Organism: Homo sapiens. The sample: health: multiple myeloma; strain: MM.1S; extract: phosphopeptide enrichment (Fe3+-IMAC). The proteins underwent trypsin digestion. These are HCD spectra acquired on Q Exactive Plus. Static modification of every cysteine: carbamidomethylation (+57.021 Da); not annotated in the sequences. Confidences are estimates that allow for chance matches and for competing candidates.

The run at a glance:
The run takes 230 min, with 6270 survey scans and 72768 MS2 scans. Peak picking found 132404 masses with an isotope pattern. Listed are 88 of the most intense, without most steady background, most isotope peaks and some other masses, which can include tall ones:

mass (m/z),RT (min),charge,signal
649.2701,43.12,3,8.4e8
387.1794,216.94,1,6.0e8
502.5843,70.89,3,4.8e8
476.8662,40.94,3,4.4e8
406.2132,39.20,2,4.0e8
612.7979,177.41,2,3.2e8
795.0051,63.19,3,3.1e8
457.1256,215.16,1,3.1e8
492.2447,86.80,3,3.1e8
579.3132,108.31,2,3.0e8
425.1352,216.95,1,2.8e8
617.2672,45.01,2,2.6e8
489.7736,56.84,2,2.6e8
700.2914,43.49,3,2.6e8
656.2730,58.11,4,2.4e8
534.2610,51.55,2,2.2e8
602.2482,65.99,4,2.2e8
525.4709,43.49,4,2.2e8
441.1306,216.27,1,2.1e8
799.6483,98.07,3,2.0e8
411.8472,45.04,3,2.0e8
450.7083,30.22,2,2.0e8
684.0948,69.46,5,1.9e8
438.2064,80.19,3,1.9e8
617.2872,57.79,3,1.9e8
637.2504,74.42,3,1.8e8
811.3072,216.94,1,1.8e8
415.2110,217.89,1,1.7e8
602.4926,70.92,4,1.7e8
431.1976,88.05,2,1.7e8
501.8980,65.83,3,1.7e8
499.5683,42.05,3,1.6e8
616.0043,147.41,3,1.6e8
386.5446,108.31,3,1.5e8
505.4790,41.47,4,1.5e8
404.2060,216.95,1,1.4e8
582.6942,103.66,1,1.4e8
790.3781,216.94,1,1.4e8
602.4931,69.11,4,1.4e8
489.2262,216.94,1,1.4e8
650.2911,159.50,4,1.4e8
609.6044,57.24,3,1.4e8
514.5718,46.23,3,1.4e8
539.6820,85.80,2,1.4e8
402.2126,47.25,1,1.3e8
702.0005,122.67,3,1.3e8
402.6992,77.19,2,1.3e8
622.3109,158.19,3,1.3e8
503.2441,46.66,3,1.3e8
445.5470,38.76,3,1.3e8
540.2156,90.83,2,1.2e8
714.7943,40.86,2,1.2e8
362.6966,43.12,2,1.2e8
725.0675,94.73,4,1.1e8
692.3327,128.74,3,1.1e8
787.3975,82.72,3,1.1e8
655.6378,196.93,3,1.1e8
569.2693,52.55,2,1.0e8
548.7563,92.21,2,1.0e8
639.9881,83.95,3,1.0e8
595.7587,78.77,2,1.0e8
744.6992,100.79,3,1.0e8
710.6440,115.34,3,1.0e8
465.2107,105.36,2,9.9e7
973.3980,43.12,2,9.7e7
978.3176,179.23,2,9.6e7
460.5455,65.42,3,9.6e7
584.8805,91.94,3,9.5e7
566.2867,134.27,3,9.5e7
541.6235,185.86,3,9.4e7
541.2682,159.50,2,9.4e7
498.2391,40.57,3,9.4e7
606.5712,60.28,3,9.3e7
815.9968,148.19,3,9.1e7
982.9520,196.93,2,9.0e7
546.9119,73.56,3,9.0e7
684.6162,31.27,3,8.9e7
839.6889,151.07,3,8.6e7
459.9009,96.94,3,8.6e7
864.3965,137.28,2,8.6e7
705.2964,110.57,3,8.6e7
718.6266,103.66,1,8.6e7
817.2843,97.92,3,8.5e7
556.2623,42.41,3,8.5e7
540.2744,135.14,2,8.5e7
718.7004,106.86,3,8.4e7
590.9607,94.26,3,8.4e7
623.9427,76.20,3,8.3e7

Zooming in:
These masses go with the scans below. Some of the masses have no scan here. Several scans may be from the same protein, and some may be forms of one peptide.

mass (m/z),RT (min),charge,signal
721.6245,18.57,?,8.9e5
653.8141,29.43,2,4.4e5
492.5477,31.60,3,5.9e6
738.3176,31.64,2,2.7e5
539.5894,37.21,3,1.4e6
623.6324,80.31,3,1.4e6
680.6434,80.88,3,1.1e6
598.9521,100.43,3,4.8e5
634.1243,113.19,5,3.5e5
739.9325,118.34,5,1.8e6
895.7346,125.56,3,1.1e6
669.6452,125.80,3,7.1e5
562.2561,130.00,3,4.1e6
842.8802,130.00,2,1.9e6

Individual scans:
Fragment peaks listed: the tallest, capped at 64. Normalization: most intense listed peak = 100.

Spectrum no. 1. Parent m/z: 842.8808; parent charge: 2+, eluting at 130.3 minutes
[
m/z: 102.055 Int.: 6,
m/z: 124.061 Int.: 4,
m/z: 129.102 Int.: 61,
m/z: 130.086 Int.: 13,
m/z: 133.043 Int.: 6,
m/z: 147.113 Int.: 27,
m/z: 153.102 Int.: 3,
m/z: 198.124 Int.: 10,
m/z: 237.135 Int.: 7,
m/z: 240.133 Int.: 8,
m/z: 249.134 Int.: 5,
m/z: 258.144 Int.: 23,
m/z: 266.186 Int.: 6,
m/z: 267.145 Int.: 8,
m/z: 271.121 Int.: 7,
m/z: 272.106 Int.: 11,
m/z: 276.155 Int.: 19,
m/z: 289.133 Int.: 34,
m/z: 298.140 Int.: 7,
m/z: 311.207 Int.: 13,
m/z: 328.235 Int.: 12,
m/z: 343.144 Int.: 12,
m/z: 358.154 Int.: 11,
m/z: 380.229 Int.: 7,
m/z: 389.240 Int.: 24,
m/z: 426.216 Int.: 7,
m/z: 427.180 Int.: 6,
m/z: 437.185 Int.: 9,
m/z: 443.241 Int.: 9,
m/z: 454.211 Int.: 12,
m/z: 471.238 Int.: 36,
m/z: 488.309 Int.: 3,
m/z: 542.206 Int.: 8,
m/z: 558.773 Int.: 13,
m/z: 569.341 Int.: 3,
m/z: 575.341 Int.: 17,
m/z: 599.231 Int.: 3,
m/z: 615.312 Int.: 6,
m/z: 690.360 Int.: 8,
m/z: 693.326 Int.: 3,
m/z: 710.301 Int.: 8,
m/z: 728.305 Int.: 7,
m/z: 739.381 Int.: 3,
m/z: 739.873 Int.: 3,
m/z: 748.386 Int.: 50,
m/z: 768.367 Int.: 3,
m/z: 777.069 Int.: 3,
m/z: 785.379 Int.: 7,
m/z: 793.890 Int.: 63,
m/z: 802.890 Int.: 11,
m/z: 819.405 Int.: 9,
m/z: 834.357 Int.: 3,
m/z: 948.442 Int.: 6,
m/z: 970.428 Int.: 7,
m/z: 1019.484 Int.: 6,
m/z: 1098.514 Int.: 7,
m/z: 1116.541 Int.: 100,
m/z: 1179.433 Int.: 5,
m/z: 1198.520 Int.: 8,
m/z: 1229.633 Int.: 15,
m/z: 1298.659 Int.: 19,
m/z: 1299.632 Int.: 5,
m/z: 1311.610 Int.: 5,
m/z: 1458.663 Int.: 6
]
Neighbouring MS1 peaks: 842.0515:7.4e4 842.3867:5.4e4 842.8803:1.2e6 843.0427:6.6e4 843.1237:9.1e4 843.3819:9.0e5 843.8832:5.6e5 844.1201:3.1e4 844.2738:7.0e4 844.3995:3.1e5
Putative peptide: KCS[Phospho]LPAEEDSVLEK
Probability: 0.99
Peak annotations:
1116.541 y10
793.890 precursor-98^2
129.102 y1-18
471.238 b4-98
289.133 b2
147.113 y1
389.240 y3
258.144 y2-18
276.155 y2
1298.659 y12-98
575.341 y5
1229.633 y11
130.086 y1-17
558.773 y10^2
272.106 b2-17
358.154 b3-98
819.405 y7
1198.520 b11-98
690.360 y6
542.206 int(PAEED)
271.121 b2-18
298.140 int(PAE)
1098.514 y10-18
948.442 y8
615.312 y11^2
133.043 imm. C(cam)
102.055 imm. E
1019.484 y9
1458.663 y13-98
427.180 int(PAEE)
1311.610 b12-98
1179.433 b10-18
488.309 y4
599.231 b10^2
834.357 precursor-17^2
768.367 b7-98

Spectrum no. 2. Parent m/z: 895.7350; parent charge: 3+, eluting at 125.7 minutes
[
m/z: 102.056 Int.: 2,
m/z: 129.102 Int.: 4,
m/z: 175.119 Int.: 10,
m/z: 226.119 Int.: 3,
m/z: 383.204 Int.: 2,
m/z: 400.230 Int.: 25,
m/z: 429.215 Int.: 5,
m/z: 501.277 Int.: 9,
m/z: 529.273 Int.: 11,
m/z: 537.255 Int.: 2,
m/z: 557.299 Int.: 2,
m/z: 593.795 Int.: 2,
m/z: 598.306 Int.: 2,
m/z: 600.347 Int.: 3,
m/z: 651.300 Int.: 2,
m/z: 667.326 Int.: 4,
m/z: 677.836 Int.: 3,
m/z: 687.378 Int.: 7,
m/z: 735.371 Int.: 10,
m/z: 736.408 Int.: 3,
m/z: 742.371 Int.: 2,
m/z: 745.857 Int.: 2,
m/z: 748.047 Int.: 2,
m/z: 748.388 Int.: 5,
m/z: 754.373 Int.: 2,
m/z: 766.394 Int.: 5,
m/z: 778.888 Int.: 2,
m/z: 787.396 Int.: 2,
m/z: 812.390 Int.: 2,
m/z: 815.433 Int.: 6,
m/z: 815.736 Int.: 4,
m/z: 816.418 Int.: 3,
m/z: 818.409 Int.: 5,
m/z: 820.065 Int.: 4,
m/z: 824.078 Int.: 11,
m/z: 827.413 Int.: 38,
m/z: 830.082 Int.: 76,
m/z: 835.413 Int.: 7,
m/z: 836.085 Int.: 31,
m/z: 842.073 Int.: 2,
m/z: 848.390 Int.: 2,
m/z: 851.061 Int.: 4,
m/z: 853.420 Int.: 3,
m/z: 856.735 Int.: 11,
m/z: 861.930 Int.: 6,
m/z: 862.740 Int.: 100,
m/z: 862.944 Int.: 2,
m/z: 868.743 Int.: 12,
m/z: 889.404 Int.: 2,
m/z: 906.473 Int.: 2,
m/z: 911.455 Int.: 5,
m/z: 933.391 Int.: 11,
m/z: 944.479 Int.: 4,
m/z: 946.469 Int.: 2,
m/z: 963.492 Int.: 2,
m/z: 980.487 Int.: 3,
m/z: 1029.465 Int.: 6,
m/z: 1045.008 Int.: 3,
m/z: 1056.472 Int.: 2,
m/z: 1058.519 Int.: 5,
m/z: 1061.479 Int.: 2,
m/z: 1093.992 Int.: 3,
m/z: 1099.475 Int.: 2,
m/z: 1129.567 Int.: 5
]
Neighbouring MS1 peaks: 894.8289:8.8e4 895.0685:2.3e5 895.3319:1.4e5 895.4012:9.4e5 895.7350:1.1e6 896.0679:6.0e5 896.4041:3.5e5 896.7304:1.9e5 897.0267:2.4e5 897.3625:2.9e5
Putative peptide: AGGGGAARS[Phospho]VS[Phospho]PSPSVLSEGRDEPQR selected as M+1
Probability: 0.90
Peak annotations:
862.740 precursor-98^3
827.413 y15^2
400.230 y3
933.391 b11-98
529.273 y4
175.119 y1
735.371 y13^2
1029.465 b22-98^2
861.930 y16-98^2
818.409 y15-18^2
766.394 b10-98
911.455 y17-98^2
429.215 y7^2
667.326 b9-98
226.119 int(PQ)
677.836 y12-18^2
1093.992 b23-98^2
593.795 y10^2
889.404 precursor-18^3
598.306 b8
537.255 y9^2
102.056 imm. E
778.888 y14^2
383.204 y3-17
1056.472 y9-17

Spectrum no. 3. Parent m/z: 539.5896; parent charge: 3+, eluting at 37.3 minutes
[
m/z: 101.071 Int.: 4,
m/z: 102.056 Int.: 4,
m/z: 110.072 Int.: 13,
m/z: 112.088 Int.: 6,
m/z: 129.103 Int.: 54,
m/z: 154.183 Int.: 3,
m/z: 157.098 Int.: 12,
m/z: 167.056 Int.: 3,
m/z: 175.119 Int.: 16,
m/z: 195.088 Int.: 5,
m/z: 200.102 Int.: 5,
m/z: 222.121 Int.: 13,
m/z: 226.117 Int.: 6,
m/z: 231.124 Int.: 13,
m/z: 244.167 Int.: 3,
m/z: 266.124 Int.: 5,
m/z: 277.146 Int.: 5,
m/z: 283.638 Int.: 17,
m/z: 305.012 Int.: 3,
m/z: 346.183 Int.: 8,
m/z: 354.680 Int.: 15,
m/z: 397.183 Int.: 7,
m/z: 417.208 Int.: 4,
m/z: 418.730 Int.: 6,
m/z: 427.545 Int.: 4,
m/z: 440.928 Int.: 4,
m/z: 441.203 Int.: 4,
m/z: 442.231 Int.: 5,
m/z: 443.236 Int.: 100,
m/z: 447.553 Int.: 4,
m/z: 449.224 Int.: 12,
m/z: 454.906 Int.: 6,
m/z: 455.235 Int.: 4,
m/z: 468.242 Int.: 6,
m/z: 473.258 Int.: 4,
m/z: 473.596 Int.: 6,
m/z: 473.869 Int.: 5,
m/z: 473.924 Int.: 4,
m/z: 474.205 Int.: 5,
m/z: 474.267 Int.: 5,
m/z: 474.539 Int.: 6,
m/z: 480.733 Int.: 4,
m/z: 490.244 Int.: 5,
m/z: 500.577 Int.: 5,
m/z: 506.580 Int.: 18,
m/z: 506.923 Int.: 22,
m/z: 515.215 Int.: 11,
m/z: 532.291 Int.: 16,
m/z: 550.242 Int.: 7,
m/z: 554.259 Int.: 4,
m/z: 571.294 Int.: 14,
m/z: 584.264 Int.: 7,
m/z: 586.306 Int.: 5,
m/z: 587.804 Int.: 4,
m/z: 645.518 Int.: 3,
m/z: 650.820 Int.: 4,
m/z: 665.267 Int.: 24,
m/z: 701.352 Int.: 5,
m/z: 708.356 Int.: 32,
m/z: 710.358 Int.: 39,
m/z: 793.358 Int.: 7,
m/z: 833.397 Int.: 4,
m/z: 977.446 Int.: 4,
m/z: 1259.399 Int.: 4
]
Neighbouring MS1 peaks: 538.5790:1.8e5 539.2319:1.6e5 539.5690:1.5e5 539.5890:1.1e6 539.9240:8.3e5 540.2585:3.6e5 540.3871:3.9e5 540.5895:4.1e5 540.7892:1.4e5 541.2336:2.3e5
Putative peptide: VGS[Phospho]TENIKHQPGGGR
Probability: 0.80
Runners-up: VGST[Phospho]ENIKHQPGGGR, probability 0.20
Peak annotations (first sequence):
443.236 y5
129.103 a2
710.358 y14-98^2
708.356 y7
532.291 y10^2
175.119 y1
354.680 y7^2
571.294 y6
110.072 imm. H
222.121 y5^2
157.098 b2
346.183 y4
418.730 y8^2
226.117 b3-98
112.088 imm. R-17
266.124 int(HQ)
587.804 y11-18^2
101.071 imm. Q
102.056 imm. E

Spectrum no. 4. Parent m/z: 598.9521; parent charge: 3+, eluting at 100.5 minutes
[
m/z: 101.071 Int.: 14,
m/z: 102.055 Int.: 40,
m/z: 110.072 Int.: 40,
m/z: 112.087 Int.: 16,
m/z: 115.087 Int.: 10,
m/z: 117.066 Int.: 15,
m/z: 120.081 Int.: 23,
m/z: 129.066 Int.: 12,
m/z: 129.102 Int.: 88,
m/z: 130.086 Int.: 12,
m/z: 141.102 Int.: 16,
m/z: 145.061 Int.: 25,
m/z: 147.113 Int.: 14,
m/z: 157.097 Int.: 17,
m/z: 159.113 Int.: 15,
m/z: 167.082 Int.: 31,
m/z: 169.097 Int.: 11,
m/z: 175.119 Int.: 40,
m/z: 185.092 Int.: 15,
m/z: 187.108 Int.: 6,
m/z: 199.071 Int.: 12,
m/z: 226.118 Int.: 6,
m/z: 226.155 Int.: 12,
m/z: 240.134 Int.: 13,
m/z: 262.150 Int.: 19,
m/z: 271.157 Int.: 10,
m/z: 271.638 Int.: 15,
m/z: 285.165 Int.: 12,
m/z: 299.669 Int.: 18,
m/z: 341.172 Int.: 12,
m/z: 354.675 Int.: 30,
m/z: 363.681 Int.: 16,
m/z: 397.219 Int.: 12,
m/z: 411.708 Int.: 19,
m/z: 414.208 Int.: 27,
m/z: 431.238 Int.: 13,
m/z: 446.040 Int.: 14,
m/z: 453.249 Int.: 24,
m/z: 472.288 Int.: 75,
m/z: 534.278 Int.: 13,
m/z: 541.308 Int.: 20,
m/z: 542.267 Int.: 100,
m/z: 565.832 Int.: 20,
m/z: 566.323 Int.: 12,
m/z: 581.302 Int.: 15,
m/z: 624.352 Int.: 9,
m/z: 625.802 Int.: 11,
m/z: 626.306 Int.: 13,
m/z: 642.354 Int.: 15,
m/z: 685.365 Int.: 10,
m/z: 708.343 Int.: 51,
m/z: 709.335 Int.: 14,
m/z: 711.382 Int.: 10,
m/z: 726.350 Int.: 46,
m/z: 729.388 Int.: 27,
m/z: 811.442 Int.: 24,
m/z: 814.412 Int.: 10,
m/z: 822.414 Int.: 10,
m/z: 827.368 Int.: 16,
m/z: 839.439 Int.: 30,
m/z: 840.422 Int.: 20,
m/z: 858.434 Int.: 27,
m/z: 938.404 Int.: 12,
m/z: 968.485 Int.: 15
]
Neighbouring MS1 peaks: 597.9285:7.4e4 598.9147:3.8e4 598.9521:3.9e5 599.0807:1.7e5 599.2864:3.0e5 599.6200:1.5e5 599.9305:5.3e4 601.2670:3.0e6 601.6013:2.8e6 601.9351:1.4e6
Putative peptide: RQEQPSIESTS[Phospho]PISR
Probability: 0.99
Peak annotations:
542.267 b4
472.288 y4
708.343 b6-18
726.350 b6
175.119 y1
102.055 imm. E
167.082 int(PS-18)
839.439 b7
354.675 b6-18^2
858.434 y8-98
729.388 y7-98
414.208 b3
811.442 a7
541.308 y5-98
262.150 y2
411.708 b7-17^2
157.097 int(PS-28)
363.681 b6^2
112.087 imm. R-17
827.368 y7
968.485 b8
185.092 int(PS)
271.638 b4^2
642.354 y6-98
709.335 b6-17
101.071 imm. Q
938.404 y8-18
285.165 b2
822.414 b7-17
271.157 y5-98^2
226.118 int(QP)

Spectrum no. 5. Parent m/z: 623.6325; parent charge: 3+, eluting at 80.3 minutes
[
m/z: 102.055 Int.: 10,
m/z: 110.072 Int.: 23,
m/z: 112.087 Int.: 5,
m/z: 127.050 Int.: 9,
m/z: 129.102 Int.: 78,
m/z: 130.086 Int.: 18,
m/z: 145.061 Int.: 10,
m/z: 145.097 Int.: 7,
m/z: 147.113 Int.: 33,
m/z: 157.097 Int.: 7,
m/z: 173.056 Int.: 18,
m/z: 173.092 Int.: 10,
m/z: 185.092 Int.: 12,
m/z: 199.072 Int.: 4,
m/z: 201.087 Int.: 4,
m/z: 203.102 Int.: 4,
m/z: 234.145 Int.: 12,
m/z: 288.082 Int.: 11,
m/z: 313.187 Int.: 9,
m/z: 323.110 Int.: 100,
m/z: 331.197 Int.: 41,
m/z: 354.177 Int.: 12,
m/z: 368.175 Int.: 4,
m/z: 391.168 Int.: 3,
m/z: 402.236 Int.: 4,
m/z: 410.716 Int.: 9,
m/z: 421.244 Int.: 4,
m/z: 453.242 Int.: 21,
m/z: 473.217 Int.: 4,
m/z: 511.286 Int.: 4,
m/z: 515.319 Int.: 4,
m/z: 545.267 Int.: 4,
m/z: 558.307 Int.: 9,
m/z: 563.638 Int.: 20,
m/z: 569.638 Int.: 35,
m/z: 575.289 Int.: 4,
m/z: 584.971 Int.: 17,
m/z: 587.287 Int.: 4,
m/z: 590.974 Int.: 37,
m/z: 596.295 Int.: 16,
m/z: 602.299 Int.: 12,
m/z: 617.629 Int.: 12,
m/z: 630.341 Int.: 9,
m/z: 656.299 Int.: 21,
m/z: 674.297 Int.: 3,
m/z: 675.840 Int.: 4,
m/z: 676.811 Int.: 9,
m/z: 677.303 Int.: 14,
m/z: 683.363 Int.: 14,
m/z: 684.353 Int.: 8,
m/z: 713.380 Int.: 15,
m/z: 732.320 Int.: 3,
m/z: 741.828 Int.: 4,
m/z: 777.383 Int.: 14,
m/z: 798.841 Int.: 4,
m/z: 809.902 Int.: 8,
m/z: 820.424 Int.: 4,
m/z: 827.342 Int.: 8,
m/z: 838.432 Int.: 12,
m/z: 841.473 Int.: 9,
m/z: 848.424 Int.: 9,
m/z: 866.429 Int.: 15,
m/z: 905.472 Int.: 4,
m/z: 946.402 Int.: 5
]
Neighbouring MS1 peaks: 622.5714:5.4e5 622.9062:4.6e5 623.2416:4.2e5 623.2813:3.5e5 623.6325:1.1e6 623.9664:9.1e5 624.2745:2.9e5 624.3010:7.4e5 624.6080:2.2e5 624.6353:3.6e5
Putative peptide: ETERAS[Phospho]PIKM[Oxidation]DLAPSK
Probability: 0.98
Peak annotations:
129.102 y1-18
331.197 y3
590.974 precursor-98^3
147.113 y1
656.299 b6-98
453.242 y8^2
130.086 y1-17
713.380 y7-64
866.429 b8-98
777.383 y7
617.629 precursor-18^3
602.299 precursor-64^3
234.145 y2
102.055 a1
630.341 y6
558.307 y10^2
841.473 y8-64
313.187 y3-18
157.097 y3-18^2
112.087 imm. R-17
946.402 b8-18
515.319 y5
421.244 y8-64^2
905.472 y8
402.236 y4
203.102 a2

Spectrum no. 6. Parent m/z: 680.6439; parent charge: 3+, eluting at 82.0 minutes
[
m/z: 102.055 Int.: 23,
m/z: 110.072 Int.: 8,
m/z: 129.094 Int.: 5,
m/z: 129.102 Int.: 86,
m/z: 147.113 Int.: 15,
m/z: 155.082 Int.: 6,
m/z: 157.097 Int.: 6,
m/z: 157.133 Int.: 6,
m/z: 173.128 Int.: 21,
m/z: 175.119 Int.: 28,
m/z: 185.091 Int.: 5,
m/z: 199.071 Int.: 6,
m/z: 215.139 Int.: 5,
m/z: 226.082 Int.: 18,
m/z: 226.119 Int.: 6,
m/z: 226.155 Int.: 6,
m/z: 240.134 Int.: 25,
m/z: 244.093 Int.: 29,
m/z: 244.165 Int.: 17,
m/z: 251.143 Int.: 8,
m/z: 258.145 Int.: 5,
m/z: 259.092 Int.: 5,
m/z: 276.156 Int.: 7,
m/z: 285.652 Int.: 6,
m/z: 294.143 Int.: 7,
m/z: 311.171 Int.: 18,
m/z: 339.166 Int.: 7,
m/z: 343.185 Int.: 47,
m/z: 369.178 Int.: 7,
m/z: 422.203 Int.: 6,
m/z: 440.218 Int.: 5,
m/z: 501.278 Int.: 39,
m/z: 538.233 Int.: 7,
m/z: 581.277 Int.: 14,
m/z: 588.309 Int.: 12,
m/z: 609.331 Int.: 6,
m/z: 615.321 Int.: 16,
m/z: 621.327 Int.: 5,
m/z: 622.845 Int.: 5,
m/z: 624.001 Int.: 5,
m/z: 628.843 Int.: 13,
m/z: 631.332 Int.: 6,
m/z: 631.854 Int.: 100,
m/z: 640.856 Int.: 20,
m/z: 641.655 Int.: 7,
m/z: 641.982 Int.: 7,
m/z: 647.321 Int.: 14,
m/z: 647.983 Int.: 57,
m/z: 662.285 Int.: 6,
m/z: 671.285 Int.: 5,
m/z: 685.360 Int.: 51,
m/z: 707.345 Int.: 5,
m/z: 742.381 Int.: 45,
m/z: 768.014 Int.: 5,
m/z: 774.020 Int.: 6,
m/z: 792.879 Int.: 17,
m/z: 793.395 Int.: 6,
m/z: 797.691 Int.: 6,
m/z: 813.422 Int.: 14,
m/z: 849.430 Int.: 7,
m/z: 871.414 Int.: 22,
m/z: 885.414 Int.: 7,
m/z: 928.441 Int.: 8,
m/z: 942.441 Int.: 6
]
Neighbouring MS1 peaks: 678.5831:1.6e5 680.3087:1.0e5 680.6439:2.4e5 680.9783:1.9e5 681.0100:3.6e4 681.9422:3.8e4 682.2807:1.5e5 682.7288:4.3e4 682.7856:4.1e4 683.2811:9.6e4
Putative peptide: ENITAKAS[Phospho]SEDAGPSPQTR selected as M+1
Probability: 0.45
Runners-up: ENITAKASS[Phospho]EDAGPSPQTR selected as M+1, probability 0.35; ENIT[Phospho]AKASSEDAGPSPQTR selected as M+1, probability 0.20
Peak annotations (first sequence):
685.360 y6
343.185 y6^2
742.381 y7
501.278 y4
244.093 b2
175.119 y1
102.055 a1
226.082 b2-18
792.879 y16-98^2
813.422 y8
588.309 y5
928.441 y9
251.143 y4^2
849.430 y17-98^2
339.166 b3-18
285.652 y5-18^2
226.119 int(AGP)
440.218 b4-18

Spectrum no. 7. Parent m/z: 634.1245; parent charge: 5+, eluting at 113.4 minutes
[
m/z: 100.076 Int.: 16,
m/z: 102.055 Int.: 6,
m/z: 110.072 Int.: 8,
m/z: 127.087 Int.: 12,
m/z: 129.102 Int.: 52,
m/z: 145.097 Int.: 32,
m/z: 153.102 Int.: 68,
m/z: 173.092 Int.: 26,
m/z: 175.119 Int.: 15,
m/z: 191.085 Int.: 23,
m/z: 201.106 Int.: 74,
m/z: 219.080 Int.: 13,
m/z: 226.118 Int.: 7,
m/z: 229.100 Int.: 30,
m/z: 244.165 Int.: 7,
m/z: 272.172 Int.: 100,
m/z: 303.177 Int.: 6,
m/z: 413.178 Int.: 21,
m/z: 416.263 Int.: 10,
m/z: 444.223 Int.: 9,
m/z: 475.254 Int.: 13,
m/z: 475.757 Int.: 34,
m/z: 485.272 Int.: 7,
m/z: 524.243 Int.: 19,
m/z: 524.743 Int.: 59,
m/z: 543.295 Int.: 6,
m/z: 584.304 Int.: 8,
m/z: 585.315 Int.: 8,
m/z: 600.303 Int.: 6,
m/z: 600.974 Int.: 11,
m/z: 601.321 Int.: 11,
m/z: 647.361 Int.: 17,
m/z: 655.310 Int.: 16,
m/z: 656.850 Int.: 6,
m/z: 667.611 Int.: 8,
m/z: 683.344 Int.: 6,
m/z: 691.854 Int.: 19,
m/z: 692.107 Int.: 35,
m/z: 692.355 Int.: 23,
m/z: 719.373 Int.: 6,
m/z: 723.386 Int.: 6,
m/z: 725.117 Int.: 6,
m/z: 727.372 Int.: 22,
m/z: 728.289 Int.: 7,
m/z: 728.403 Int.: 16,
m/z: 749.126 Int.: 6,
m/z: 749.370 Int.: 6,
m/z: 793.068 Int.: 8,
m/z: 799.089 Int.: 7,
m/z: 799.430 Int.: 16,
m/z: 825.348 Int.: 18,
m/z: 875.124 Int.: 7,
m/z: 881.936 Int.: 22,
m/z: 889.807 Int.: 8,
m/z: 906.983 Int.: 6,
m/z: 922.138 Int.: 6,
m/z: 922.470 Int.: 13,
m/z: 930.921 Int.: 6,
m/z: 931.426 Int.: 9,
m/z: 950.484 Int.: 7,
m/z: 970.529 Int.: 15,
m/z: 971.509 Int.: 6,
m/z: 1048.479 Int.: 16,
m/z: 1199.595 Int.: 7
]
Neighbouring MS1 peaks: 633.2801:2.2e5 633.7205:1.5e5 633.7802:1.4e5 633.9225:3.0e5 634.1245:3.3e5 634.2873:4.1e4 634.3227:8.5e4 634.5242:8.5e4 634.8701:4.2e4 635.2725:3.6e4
Putative peptide: ATPMPSRPSTTPFIDKKPTSAKPSSTT[Phospho]PR selected as M+2
Probability: 0.65
Runners-up: ATPMPSRPSTTPFIDKKPTSAKPSS[Phospho]TTPR selected as M+2, probability 0.10; ATPMPSRPSTTPFIDKKPTSAKPSST[Phospho]TPR selected as M+2, probability 0.10
Peak annotations (first sequence):
272.172 y2
145.097 a2
173.092 b2
727.372 y7-98
413.178 y7^2
825.348 y7
655.310 y12^2
175.119 y1
970.529 y18-98^2
922.470 y25^3 M+1
485.272 int(PTSAK)
922.138 y25^3

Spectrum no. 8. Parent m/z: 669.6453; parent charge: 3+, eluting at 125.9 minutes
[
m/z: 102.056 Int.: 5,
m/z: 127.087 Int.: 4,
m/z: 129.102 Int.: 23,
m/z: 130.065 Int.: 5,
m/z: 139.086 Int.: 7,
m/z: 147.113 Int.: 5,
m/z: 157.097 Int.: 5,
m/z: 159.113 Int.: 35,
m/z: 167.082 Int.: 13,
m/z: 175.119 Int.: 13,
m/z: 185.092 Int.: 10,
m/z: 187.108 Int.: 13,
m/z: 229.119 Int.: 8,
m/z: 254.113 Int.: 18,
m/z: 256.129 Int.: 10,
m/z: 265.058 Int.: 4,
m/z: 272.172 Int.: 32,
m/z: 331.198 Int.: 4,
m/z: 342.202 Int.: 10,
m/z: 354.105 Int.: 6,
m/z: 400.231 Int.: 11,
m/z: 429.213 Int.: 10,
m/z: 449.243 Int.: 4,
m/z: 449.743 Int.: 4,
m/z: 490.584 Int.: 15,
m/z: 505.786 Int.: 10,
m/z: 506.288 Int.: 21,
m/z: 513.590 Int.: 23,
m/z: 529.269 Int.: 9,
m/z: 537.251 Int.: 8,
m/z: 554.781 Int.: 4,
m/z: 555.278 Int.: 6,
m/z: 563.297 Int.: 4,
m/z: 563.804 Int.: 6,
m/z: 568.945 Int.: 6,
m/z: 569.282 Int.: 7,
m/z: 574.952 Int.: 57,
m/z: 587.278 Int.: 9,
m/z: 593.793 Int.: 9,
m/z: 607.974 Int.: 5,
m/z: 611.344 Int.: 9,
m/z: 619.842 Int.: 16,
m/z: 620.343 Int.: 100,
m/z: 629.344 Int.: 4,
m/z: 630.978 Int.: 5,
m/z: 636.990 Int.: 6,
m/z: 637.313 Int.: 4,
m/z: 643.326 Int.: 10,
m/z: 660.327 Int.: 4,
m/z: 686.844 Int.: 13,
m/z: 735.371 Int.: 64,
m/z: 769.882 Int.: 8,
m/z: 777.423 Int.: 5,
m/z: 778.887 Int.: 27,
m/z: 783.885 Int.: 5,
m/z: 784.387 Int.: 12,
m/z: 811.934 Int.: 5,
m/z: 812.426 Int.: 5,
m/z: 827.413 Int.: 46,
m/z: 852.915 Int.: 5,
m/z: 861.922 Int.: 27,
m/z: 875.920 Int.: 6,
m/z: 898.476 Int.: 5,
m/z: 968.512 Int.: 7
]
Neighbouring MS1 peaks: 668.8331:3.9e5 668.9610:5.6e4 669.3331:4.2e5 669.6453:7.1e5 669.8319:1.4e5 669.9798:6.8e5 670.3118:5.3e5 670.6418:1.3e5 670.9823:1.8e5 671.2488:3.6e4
Putative peptide: SVS[Phospho]PSPSVLSEGRDEPQR
Probability: 0.98
Peak annotations:
735.371 y13^2
827.413 y15^2
159.113 a2
778.887 y14^2
861.922 y16-98^2
187.108 b2
686.844 y12^2
175.119 y1
400.231 y3
643.326 y11^2
429.213 y7^2
256.129 b3-98
593.793 y10^2
529.269 y4
769.882 y14-18^2
537.251 y9^2
354.105 b3
636.990 precursor-98^3
102.056 imm. E

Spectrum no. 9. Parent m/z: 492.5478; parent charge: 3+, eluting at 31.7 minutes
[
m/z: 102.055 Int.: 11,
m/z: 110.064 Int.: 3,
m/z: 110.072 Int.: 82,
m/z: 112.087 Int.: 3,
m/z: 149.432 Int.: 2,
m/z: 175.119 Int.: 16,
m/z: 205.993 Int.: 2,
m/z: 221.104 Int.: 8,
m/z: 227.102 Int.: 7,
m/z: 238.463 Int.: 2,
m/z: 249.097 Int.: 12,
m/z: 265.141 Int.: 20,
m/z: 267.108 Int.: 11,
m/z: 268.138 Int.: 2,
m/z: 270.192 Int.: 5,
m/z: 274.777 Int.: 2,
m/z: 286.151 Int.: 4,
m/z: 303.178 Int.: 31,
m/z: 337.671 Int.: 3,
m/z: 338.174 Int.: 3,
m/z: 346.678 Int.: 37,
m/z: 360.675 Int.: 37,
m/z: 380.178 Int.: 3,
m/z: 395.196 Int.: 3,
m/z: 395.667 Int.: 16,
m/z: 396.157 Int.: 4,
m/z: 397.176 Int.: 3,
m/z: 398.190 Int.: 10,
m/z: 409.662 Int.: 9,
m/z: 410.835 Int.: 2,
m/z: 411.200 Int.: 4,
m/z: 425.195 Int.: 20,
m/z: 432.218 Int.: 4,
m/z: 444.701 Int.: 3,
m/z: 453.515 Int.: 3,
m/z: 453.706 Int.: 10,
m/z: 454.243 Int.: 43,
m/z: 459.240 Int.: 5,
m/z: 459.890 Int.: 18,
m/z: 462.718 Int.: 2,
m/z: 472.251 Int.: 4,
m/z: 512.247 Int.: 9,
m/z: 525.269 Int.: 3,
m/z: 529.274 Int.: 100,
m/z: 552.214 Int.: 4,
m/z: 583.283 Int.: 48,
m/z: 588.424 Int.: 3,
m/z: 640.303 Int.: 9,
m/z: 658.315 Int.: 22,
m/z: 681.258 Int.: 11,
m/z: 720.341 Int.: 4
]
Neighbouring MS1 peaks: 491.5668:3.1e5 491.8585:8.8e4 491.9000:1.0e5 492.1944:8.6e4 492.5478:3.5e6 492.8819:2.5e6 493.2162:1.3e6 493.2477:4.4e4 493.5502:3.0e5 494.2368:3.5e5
Putative peptide: RLS[Phospho]DEHEPEQR
Probability: 0.99
Peak annotations:
529.274 y4
110.072 imm. H
583.283 b5-98
454.243 b4-98
360.675 b6-98^2
303.178 y2
658.315 y5
265.141 y4^2
425.195 b7-98^2
459.890 precursor-98^3
175.119 y1
249.097 int(EH-18)
102.055 imm. E
267.108 int(EH)
681.258 b5
398.190 y6^2
453.706 y7-18^2
512.247 y4-17
409.662 b6^2
640.303 y5-18
227.102 int(EP)
270.192 b2
286.151 y2-17
720.341 b6-98
432.218 y3
552.214 b4
112.087 imm. R-17
462.718 y7^2

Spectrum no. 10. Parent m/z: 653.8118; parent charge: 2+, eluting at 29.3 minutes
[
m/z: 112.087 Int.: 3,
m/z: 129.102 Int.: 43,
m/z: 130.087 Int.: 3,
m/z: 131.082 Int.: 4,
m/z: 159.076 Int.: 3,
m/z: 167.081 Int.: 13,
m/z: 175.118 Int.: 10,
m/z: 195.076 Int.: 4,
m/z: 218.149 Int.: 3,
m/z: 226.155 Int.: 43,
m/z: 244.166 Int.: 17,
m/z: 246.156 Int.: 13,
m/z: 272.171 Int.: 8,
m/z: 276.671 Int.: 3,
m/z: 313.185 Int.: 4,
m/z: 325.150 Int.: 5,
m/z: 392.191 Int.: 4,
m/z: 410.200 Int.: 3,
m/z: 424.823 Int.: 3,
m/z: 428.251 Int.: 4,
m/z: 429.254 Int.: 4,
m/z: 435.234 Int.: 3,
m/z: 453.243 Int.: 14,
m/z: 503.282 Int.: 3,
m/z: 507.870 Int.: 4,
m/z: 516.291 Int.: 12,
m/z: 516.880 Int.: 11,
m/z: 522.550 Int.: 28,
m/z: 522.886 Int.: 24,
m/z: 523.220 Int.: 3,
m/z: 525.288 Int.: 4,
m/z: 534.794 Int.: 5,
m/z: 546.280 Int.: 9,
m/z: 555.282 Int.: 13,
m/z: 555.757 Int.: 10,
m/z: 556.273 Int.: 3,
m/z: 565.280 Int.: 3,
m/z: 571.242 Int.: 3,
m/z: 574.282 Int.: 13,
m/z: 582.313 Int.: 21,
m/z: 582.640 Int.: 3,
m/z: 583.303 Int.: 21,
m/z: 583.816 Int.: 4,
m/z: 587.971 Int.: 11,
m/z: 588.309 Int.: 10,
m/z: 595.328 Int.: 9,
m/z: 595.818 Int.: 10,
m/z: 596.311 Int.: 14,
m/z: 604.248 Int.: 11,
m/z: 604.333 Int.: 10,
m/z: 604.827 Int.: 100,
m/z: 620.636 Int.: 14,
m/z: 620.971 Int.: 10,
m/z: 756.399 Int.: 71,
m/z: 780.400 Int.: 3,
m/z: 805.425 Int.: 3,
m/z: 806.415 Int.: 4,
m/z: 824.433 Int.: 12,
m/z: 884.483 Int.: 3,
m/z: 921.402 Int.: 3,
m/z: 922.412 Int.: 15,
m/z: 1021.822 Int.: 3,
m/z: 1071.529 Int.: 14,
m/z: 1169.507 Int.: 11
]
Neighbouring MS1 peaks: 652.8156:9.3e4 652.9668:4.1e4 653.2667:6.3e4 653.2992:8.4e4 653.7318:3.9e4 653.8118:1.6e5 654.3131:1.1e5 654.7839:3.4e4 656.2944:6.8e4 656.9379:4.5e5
Putative peptide: AS[Phospho]PSKPASAPASR
Probability: 0.70
Runners-up: ASPS[Phospho]KPASAPASR, probability 0.20
Peak annotations (first sequence):
604.827 precursor-98^2
756.399 y8
453.243 b5-98
175.118 y1
588.309 y6
325.150 b4-98
534.794 y11^2
313.185 int(PSK)
112.087 imm. R-17

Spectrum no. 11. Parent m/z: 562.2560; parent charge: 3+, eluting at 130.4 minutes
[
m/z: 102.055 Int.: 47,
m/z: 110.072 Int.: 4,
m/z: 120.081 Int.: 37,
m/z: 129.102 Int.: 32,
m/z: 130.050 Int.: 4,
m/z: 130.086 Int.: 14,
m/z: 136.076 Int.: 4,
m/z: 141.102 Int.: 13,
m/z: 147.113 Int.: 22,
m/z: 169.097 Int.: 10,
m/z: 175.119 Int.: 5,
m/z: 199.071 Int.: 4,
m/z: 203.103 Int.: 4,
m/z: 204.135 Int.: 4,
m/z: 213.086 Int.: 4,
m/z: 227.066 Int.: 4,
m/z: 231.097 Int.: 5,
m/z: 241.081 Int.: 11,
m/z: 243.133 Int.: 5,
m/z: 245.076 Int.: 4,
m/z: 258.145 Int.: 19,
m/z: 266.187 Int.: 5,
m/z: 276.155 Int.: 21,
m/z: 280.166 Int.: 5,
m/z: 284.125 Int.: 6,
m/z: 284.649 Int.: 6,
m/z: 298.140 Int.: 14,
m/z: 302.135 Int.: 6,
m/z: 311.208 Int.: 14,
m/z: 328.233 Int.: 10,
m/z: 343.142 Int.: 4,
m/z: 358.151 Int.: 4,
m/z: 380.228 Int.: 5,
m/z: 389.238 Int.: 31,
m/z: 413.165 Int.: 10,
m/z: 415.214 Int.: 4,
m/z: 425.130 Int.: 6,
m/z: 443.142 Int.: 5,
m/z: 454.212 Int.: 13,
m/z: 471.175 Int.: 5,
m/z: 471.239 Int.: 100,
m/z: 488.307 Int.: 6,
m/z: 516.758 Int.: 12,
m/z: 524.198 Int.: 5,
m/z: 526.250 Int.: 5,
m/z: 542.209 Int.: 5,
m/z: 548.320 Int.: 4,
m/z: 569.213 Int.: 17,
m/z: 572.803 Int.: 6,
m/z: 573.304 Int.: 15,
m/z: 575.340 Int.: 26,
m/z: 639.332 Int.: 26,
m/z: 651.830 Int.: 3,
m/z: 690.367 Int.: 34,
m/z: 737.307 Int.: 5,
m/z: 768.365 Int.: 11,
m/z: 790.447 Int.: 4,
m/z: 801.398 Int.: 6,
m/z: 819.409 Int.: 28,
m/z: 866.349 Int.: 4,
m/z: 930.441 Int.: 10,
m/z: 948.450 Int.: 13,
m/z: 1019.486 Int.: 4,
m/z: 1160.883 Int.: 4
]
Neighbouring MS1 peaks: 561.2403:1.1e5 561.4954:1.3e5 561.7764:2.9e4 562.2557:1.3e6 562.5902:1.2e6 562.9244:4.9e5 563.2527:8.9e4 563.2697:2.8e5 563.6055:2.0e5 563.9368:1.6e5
Same neutral mass as scan 1, at another charge and at about the same time. Recurring here: that scan's y2, y3, y4, y5, y6, y7, y8 and y9.
Putative peptide: KCS[Phospho]LPAEEDSVLEK
Probability: 0.99
Peak annotations:
471.239 b4-98
102.055 imm. E
690.367 y6
129.102 y1-18
389.238 y3
819.409 y7
639.332 b6-98
575.340 y5
147.113 y1
276.155 y2
258.145 y2-18
569.213 b4
298.140 int(PAE)
130.086 y1-17
141.102 int(PA-28)
948.450 y8
768.365 b7-98
169.097 int(PA)
930.441 y8-18
284.125 int(DSV-18)
302.135 int(DSV)
284.649 b5-98^2
801.398 y7-18
488.307 y4
542.209 int(PAEED)
737.307 b6
243.133 int(LE)
866.349 b7
1019.486 y9
245.076 int(ED)
227.066 int(ED-18)
358.151 b3-98

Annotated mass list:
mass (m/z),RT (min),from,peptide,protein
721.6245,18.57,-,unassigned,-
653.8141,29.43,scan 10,AS[Phospho]PSKPASAPASR (site uncertain),MAP4
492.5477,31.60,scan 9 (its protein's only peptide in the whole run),RLS[Phospho]DEHEPEQR,DBR1 (rests on one peptide)
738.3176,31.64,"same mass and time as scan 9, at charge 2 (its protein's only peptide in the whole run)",RLS[Phospho]DEHEPEQR,DBR1 (rests on one peptide)
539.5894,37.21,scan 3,VGS[Phospho]TENIKHQPGGGR (site uncertain),MAP4
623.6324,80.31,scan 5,ETERAS[Phospho]PIKM[Oxidation]DLAPSK,MAP4
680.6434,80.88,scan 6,ENITAKAS[Phospho]SEDAGPSPQTR selected as M+1 (site uncertain),KIAA1217
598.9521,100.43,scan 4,RQEQPSIESTS[Phospho]PISR,KIAA1217
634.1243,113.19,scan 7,ATPMPSRPSTTPFIDKKPTSAKPSSTT[Phospho]PR selected as M+2 (site uncertain),MAP4
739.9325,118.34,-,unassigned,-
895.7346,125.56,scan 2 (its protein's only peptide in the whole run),AGGGGAARS[Phospho]VS[Phospho]PSPSVLSEGRDEPQR selected as M+1,CADPS2 (rests on one peptide)
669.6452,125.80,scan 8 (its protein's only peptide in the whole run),SVS[Phospho]PSPSVLSEGRDEPQR,CADPS2 (rests on one peptide)
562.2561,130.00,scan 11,KCS[Phospho]LPAEEDSVLEK,MAP4
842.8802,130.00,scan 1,KCS[Phospho]LPAEEDSVLEK,MAP4

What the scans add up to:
- Scans 1, 3, 5, 7, 10 and 11: 5 peptides of Microtubule-associated protein 4 (MAP4, P27816). These scans cover residues 353-368, 634-647, 786-798, 891-919 and 939-953 of its 1152 residues.
- Scans 2 and 8: 2 peptides of Calcium-dependent secretion activator 2 (CADPS2, Q86UW7). These scans cover residues 48-73 of its 1296 residues.
- Scans 4 and 6: 2 peptides of Sickle tail protein homolog (KIAA1217, Q5T5P2). These scans cover residues 1077-1095 and 1640-1654 of its 1943 residues.